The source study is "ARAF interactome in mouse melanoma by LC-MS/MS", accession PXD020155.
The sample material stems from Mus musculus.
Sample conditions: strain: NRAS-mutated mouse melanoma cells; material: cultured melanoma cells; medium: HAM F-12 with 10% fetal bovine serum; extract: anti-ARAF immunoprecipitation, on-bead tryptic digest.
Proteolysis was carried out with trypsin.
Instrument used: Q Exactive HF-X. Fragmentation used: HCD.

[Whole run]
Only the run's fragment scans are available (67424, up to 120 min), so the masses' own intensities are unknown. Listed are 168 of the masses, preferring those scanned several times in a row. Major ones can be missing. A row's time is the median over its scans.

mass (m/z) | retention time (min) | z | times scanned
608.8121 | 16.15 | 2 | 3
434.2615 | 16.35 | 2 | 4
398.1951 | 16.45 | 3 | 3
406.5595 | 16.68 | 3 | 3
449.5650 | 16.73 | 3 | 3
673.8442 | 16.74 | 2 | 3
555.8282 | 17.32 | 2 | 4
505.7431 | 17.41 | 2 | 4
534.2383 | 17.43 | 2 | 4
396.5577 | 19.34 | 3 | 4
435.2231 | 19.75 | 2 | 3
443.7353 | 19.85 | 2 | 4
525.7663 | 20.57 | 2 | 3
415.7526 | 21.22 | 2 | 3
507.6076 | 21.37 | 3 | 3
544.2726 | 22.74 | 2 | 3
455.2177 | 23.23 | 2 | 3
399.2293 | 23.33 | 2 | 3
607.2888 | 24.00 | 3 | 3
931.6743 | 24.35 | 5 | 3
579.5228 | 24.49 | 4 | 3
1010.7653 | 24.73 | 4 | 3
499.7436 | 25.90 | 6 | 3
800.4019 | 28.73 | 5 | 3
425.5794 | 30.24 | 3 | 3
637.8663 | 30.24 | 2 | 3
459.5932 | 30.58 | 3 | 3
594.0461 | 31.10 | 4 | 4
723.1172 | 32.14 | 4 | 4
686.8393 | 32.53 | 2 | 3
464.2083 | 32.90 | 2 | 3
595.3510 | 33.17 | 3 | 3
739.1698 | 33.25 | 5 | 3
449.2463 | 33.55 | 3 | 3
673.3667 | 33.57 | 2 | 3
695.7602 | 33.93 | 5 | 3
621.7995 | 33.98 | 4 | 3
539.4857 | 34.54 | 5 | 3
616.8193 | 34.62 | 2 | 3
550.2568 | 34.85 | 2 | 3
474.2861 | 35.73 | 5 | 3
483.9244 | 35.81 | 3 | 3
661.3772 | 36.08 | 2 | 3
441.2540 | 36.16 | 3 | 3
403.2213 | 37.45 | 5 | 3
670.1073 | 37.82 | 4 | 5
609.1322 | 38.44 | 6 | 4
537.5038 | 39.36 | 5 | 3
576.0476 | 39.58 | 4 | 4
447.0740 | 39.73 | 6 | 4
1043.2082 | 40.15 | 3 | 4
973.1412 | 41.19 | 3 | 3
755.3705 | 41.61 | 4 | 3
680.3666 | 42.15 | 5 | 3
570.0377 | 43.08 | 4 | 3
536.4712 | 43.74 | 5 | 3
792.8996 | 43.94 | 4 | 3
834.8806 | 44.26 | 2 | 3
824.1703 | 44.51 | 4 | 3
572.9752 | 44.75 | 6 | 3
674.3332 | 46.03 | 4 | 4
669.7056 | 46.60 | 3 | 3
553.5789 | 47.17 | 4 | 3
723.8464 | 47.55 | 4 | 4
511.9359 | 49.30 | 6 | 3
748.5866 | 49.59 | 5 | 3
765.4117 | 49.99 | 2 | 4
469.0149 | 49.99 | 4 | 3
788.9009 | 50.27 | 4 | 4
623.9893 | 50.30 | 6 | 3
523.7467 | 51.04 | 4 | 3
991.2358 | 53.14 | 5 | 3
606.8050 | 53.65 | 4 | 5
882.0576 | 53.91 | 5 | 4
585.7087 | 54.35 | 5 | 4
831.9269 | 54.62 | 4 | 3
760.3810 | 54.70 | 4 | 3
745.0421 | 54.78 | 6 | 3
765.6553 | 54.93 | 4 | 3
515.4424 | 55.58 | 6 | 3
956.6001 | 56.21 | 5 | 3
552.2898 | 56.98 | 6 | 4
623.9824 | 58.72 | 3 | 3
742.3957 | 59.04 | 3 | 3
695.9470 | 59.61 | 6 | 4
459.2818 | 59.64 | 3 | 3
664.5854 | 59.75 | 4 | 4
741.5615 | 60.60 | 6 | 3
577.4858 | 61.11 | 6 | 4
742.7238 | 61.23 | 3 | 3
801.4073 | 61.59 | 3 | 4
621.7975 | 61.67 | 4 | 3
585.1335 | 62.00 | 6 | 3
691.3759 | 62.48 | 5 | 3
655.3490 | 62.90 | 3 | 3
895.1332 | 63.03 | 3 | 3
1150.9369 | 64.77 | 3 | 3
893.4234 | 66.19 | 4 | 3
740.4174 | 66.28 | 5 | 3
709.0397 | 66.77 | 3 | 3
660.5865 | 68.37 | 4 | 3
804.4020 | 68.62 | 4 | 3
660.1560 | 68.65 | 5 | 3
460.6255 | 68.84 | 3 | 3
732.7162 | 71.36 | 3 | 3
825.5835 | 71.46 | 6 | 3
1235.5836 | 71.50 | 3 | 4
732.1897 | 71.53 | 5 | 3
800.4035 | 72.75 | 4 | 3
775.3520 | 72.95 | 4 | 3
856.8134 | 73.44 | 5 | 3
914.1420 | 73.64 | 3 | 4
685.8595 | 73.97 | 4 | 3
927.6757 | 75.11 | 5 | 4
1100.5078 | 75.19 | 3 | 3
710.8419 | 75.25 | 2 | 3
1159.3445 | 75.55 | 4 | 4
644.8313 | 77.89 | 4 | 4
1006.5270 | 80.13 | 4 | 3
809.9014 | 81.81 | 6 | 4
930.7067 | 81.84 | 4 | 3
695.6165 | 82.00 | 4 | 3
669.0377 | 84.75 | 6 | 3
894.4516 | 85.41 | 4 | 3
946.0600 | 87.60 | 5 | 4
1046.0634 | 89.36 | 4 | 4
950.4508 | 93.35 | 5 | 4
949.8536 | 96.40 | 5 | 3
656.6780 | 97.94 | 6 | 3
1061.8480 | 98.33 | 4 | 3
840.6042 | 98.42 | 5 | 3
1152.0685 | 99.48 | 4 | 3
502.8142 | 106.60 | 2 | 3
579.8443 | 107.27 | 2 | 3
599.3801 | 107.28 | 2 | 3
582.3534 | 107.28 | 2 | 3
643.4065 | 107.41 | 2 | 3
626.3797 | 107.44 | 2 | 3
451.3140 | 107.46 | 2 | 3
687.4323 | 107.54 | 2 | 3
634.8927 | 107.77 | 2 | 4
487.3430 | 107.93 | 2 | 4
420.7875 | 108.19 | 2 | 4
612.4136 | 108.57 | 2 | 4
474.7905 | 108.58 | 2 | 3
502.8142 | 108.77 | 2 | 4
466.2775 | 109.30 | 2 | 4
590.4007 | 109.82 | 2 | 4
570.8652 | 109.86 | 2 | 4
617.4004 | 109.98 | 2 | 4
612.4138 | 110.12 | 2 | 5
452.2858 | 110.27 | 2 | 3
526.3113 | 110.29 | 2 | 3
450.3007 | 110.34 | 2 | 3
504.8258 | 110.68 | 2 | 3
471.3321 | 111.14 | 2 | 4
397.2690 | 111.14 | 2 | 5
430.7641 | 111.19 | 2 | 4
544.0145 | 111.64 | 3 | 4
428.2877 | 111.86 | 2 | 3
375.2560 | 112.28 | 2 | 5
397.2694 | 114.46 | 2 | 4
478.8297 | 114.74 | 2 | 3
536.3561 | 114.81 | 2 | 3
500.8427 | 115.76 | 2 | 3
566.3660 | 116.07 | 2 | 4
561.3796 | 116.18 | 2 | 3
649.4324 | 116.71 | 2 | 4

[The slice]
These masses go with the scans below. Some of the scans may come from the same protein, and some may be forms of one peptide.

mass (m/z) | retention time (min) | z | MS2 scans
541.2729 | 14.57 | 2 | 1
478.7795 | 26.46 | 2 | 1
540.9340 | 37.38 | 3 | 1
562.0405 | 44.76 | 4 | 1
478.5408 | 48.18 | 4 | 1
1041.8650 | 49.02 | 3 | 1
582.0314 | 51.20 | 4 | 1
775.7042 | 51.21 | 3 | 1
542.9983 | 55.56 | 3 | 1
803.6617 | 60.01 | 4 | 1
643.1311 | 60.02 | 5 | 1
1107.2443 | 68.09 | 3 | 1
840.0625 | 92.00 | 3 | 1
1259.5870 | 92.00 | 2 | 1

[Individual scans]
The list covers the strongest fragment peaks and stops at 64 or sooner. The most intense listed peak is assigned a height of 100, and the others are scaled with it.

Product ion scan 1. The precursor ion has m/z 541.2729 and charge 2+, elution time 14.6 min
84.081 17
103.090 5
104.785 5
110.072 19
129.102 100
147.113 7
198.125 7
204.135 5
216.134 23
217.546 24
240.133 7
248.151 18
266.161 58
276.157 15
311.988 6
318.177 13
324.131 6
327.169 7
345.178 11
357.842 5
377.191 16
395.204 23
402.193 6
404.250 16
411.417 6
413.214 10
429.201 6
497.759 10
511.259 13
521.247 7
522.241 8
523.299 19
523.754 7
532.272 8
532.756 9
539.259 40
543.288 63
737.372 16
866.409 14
Interpreted peaks:
84.081 → immonium K-NH3
110.072 → immonium H
129.102 → y1-H2O
147.113 → y1
198.125 → b2-H2O
204.135 → y2
216.134 → b2
318.177 → y3
324.131 → internal EGH
327.169 → b3-H2O
345.178 → b3
402.193 → b4
497.759 → y9++
521.247 → b5-H2O
532.272 → precursor-H2O++
532.756 → precursor-NH3++
539.259 → b5
543.288 → y5
737.372 → y7
866.409 → y8
Candidate peptides:
  SKEGHPQNGK (very strong, 99%)

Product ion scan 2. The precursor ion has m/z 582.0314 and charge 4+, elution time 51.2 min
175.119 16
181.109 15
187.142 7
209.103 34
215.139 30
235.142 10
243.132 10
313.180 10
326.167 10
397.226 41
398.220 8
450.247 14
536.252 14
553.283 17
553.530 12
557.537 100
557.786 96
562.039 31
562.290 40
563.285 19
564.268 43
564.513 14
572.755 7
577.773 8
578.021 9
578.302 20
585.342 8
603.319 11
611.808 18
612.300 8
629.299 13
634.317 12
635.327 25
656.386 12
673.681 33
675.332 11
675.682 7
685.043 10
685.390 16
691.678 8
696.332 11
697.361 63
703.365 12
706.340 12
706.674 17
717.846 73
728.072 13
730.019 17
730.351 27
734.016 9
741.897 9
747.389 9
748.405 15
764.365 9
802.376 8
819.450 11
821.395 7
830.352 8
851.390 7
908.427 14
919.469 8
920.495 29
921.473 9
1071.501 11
Interpreted peaks:
175.119 → y1
181.109 → a2
209.103 → b2
313.180 → b5++
397.226 → b7-H3PO4++
450.247 → y3
557.537 → precursor-H3PO4++++
557.786 → precursor-H3PO4++++ isotope
577.773 → precursor-NH3++++
578.021 → precursor-NH3++++ isotope
578.302 → y4
611.808 → y9++
706.340 → y16+++
706.674 → y16+++ isotope
717.846 → y11++
730.019 → y17+++
730.351 → y17+++ isotope
Candidate peptides:
  HAIFRVS(ph)PDRQSSWQFQR (strong, 85%)
  another sequence or form (very weak, 15%)

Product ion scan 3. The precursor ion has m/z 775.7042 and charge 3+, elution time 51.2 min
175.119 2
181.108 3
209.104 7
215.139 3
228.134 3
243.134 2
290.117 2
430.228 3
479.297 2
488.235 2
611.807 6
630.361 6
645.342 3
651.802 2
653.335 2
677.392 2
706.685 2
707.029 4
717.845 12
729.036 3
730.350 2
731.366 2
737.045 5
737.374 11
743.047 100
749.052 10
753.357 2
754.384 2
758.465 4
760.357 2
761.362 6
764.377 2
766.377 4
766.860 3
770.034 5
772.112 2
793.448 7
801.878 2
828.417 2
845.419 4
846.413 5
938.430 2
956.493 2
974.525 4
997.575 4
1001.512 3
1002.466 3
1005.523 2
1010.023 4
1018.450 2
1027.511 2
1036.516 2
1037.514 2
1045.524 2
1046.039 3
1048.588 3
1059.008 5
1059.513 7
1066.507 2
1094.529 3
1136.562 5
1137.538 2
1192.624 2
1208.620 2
Same neutral mass as scan 2, at another charge and at about the same time. Shared peaks include that scan's b2, y1, y9++ and y11++.
Interpreted peaks:
175.119 → y1
181.108 → a2
209.104 → b2
611.807 → y9++
645.342 → b11-H3PO4++
717.845 → y11++
743.047 → precursor-H3PO4+++
764.377 → y5
770.034 → precursor-NH3+++
793.448 → b7-H3PO4
1002.466 → y15++
1005.523 → b9-H3PO4
1010.023 → y16-H3PO4++
1059.008 → y16++
1059.513 → y16++ isotope
1066.507 → y8
1094.529 → y17++
Candidate peptides:
  HAIFRVS(ph)PDRQSSWQFQR (weak, 60%)
  another sequence or form (weak, 40%)

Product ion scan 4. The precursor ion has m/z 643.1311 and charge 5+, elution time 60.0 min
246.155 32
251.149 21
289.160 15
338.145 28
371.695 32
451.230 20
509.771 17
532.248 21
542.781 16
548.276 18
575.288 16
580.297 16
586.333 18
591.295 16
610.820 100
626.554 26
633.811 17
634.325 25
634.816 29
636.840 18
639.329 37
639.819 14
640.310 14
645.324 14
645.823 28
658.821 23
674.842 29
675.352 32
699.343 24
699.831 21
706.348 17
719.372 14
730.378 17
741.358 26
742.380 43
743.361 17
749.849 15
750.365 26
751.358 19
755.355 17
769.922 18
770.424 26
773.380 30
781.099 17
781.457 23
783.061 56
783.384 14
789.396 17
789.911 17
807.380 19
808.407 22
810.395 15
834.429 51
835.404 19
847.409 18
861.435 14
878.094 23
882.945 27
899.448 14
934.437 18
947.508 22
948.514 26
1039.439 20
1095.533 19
Interpreted peaks:
251.149 → b2
289.160 → y2
371.695 → y6++
509.771 → b9++
532.248 → y4
542.781 → y10++
575.288 → b10++
639.329 → b11++
645.324 → y5
674.842 → b12++
742.380 → y6
810.395 → y15-NH3++
847.409 → y16++
882.945 → y17++
Candidate peptides:
  IHIHLGSPYMQAVAGPMRPASPSAPLQDNR (strong, 90%)

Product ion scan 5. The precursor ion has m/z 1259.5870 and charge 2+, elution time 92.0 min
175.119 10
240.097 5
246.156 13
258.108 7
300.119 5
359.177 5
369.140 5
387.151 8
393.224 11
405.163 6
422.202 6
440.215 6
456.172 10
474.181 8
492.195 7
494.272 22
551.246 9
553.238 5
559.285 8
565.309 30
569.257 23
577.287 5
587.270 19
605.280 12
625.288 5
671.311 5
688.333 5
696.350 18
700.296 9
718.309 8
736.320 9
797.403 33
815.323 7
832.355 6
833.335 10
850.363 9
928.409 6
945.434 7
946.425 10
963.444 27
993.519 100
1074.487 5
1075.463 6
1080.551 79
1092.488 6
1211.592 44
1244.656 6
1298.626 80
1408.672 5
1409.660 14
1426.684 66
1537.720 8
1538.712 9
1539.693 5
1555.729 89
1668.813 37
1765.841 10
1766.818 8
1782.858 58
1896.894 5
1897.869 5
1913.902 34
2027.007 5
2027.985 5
Interpreted peaks:
175.119 → y1
246.156 → y2
258.108 → b3-H2O
359.177 → internal LMN
387.151 → b4-H2O
393.224 → y3
405.163 → b4
474.181 → b5-H2O
492.195 → b5
494.272 → y4
565.309 → y5
577.287 → a6
587.270 → b6-H2O
605.280 → b6
696.350 → y6
718.309 → b7-H2O
736.320 → b7
797.403 → y7
832.355 → b8-H2O
833.335 → b8-NH3
850.363 → b8
945.434 → b9-H2O
946.425 → b9-NH3
963.444 → b9
993.519 → y9
1074.487 → b10-H2O
1075.463 → b10-NH3
1080.551 → y10
1092.488 → b10
1211.592 → y11
1298.626 → y12
1408.672 → y13-H2O
1409.660 → y13-NH3
1426.684 → y13
1537.720 → y14-H2O
1538.712 → y14-NH3
1555.729 → y14
1668.813 → y15
1765.841 → y16-NH3
1782.858 → y16
1913.902 → y17
Candidate peptides:
  SSTESLMNLEQSMSPVTMATFAR (very strong, 99%)

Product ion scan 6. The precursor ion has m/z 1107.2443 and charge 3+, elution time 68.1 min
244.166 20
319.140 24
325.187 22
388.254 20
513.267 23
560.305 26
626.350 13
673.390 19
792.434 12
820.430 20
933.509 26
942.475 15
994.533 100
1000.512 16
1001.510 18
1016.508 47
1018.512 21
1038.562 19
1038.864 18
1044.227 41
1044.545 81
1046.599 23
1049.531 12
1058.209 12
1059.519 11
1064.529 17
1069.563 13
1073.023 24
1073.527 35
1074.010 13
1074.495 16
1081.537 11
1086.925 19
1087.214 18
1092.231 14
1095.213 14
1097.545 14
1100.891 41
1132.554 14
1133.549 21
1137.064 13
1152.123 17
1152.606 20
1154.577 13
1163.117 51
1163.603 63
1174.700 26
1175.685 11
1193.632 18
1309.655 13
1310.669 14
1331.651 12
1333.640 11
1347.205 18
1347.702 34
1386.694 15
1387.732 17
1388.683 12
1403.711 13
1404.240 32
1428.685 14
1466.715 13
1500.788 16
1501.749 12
Interpreted peaks: -
Candidate peptides: no reliable match

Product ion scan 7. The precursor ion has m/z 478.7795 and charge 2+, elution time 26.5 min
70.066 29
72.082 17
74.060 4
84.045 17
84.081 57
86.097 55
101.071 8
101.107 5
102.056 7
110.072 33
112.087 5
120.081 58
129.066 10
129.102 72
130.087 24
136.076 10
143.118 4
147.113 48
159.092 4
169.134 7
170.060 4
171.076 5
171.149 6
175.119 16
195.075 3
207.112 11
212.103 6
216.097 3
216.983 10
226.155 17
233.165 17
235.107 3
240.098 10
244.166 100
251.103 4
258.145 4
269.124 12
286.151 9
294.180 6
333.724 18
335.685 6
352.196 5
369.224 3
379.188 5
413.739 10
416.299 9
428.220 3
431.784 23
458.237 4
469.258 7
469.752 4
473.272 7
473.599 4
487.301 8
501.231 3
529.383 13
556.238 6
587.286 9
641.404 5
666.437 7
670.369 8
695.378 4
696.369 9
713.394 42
Interpreted peaks:
70.066 → immonium P
84.045 → immonium Q-NH3
84.081 → immonium K-NH3
86.097 → immonium L/I
101.071 → a1
101.107 → immonium K
112.087 → immonium R-NH3
129.102 → y1-H2O
130.087 → y1-NH3
147.113 → y1
216.097 → b2
226.155 → y2-H2O
244.166 → y2
695.378 → b6-H2O
696.369 → b6-NH3
713.394 → b6
Candidate peptides:
  QSLRLDPK (weak, 40%)
  another sequence or form (weak, 60%)

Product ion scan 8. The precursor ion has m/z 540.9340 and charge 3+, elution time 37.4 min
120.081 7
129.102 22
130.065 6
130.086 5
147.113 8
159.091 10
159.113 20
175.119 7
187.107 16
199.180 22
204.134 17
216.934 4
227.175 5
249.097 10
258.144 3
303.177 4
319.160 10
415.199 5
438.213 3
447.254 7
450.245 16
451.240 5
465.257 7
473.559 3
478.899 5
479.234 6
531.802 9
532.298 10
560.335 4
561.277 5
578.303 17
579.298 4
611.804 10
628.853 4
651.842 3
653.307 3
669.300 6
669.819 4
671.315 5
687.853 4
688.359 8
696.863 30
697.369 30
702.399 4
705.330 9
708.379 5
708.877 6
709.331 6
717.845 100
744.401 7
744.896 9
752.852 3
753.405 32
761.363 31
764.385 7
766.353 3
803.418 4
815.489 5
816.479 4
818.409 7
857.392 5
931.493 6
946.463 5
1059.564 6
Relative to scan 2, this peptide measures about 704.32 Da lighter. Shared peaks include that scan's y1, y3, y4, y9++ and y11++.
Interpreted peaks:
120.081 → immonium F
159.091 → immonium W
159.113 → a2
175.119 → y1
187.107 → b2
303.177 → y2
450.245 → y3
478.899 → y11+++
479.234 → y11+++ isotope
561.277 → y4-NH3
578.303 → y4
611.804 → y9++
671.315 → internal PDRQSS
709.331 → y11-NH3++
717.845 → y11++
752.852 → y12-NH3++
761.363 → y12++
764.385 → y5
Candidate peptides:
  VSPDRQSSWQFQR (very strong, 99%)

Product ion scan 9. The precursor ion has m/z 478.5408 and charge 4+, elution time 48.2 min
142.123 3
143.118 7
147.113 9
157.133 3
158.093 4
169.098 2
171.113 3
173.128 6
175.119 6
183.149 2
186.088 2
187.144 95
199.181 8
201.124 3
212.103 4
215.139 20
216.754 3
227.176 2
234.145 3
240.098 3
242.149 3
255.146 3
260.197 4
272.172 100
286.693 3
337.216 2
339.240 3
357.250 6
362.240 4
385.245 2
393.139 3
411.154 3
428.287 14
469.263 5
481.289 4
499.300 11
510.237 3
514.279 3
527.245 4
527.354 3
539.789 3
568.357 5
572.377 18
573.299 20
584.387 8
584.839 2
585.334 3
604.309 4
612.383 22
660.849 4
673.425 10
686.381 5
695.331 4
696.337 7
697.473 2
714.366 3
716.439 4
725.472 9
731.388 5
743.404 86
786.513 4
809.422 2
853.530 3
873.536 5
Interpreted peaks:
147.113 → y1
234.145 → y2
286.693 → y5++
337.216 → y6++
362.240 → y3
385.245 → y7-NH3++
481.289 → b4-H2O
499.300 → b4
572.377 → y5
584.387 → a5
584.839 → y11-H2O++
585.334 → y11-NH3++
612.383 → b5
673.425 → y6
697.473 → a6
725.472 → b6
786.513 → y7
853.530 → b7
873.536 → y8
Candidate peptides:
  QRITILQNASITPIKSK (very strong, 99%)

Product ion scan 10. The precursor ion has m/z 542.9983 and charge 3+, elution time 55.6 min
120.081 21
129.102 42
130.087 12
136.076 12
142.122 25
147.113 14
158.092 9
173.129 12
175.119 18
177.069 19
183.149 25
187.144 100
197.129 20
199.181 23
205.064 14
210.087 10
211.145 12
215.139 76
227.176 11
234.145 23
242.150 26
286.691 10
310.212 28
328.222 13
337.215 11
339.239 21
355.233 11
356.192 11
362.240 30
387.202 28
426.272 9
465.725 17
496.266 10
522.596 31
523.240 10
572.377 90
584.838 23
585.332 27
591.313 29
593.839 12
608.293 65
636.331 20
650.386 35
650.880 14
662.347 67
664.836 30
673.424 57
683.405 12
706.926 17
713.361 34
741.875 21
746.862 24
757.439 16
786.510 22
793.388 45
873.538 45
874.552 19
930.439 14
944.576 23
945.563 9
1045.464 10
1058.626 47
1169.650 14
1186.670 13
Relative to scan 9, the neutral mass is about 284.16 Da lighter. The peaks in common include scan 9's y2, y3, y5, y5++, y6, y6++, y7 and y8. Shifted by that mass: that scan's b4 to 215.139 (b2 here), b5 to 328.222 (b3 here).
Interpreted peaks:
129.102 → y1-H2O
130.087 → y1-NH3
147.113 → y1
183.149 → internal PI-CO
187.144 → a2
197.129 → b2-H2O
199.181 → internal IL-CO
211.145 → internal PI
215.139 → b2
227.176 → internal IL
234.145 → y2
242.150 → internal LQ
286.691 → y5++
310.212 → b3-H2O
328.222 → b3
337.215 → y6++
339.239 → internal PIK
355.233 → internal ILQ
356.192 → internal LQN
362.240 → y3
426.272 → internal PIKS
572.377 → y5
584.838 → y11-H2O++
585.332 → y11-NH3++
593.839 → y11++
650.386 → y12++
673.424 → y6
683.405 → b6
706.926 → y13++
786.510 → y7
873.538 → y8
944.576 → y9
1058.626 → y10
1169.650 → y11-NH3
1186.670 → y11
Candidate peptides:
  ITILQNASITPIKSK (very strong, 99%)
Probably mixed in: M(ox)GPLGLDHMASSIER, 3+, precursor 543.93. Ions: y1 175.119, b2 205.064, y5 591.313, y6 662.347, y7 793.388, y8 930.439

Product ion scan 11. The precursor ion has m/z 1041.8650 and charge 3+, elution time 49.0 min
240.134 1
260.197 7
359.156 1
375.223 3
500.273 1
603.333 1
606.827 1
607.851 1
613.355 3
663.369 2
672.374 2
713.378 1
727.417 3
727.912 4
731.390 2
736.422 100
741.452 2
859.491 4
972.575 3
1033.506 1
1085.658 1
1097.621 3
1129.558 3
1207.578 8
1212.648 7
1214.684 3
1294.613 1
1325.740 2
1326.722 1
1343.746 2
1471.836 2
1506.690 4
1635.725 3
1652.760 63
Interpreted peaks: -
Candidate peptides: not identified

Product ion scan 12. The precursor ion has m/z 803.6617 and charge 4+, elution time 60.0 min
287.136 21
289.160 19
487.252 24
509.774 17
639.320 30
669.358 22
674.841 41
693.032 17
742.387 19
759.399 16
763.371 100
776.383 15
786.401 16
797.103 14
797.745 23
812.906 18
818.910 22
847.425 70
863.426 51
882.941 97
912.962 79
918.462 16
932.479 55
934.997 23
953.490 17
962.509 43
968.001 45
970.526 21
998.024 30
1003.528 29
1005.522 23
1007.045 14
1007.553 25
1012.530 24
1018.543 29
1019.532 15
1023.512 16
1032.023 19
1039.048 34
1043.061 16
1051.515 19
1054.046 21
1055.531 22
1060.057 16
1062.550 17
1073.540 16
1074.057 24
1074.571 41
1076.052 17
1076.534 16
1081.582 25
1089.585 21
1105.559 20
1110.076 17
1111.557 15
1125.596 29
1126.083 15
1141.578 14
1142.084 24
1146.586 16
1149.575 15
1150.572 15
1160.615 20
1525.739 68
Same neutral mass as scan 4, at another charge and at about the same time. Shared peaks include that scan's b9++, b11++, b12++, y2, y6, y16++ and y17++.
Interpreted peaks:
289.160 → y2
509.774 → b9++
639.320 → b11++
674.841 → b12++
742.387 → y6
786.401 → y22+++
818.910 → y15++
847.425 → y16++
882.941 → y17++
932.479 → y18++
968.001 → y19++
1018.543 → b9
1023.512 → y20-NH3++
1032.023 → y20++
1055.531 → b20-H2O++
1149.575 → b10
1150.572 → b10 isotope
Candidate peptides:
  IHIHLGSPYMQAVAGPMRPASPSAPLQDNR (strong, 90%)

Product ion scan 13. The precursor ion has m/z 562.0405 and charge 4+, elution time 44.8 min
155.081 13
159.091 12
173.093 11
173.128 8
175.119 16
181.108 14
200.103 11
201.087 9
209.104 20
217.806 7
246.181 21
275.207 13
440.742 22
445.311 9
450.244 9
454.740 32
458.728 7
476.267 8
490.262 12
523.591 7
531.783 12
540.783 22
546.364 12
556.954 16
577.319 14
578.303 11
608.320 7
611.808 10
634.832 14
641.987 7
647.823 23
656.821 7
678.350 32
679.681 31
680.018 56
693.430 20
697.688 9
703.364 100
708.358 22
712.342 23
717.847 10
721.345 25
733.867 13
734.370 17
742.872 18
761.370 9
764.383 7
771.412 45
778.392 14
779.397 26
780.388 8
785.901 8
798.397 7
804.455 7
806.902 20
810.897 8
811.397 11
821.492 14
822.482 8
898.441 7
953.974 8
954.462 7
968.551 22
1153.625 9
Relative to scan 2, this peptide measures about 79.96 Da lighter. Shared peaks include that scan's b2, y1, y3, y4, y9++ and y11++. Moved by the same mass, divided by the ion's charge: scan 2's y16+++ to 679.681, y17+++ to 703.364.
Interpreted peaks:
159.091 → immonium W
175.119 → y1
181.108 → a2
209.104 → b2
450.244 → y3
578.303 → y4
611.808 → y9++
641.987 → y15+++
679.681 → y16+++
680.018 → y16+++ isotope
703.364 → y17+++
717.847 → y11++
761.370 → y12++
764.383 → y5
810.897 → y13++
811.397 → y13++ isotope
898.441 → b15++
953.974 → y15-NH3++
Candidate peptides:
  HAIFRVSPDRQSSWQFQR (very strong, 99%)

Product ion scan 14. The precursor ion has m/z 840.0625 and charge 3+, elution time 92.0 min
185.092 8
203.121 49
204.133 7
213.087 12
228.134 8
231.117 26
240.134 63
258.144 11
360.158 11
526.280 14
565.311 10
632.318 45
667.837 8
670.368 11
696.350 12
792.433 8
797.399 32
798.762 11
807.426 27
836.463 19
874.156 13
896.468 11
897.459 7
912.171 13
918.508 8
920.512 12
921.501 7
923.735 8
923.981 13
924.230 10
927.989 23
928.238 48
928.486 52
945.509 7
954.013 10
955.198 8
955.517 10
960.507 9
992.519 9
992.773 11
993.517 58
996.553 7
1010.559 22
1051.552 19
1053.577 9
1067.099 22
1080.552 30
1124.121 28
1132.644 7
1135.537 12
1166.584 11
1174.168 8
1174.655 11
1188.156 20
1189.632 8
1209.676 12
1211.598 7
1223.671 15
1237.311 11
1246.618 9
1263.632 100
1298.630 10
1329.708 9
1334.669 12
Same neutral mass as scan 5, in a different charge state and at about the same time. Recurring here: that scan's y5, y6, y7, y9, y10, y11 and y12.
Interpreted peaks:
565.311 → y5
696.350 → y6
797.399 → y7
896.468 → y8
993.517 → y9
1080.552 → y10
1211.598 → y11
1298.630 → y12
Candidate peptides:
  SSTESLMNLEQSMSPVTMATFAR (strong, 90%)

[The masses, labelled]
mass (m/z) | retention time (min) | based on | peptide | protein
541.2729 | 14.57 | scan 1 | SKEGHPQNGK | Filip1l
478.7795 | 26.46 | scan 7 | QSLRLDPK (only a guess) | Tecr, if the peptide is right
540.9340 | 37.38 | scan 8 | VSPDRQSSWQFQR | Filip1l
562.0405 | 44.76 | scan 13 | HAIFRVSPDRQSSWQFQR | Filip1l
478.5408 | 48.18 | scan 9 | QRITILQNASITPIKSK | Filip1l
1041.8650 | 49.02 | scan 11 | unknown | -
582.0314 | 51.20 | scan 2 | HAIFRVS(ph)PDRQSSWQFQR | Filip1l
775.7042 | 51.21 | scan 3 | HAIFRVS(ph)PDRQSSWQFQR (uncertain) | Filip1l, if the peptide is right
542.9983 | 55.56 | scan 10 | ITILQNASITPIKSK | Filip1l
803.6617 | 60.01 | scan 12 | IHIHLGSPYMQAVAGPMRPASPSAPLQDNR | Filip1l
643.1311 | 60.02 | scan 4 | IHIHLGSPYMQAVAGPMRPASPSAPLQDNR | Filip1l
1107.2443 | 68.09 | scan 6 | unknown | -
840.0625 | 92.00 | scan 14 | SSTESLMNLEQSMSPVTMATFAR | Filip1l
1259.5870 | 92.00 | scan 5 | SSTESLMNLEQSMSPVTMATFAR | Filip1l

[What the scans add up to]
- Scans 1, 2, 4, 5, 8, 9, 10, 12, 13 and 14: 7 peptides of Filamin A-interacting protein 1-like (Filip1l, Q6P6L0). These scans cover residues 866-875, 942-981, 1027-1044 and 1060-1089 of its 1131 residues. Scan 3 may belong here too.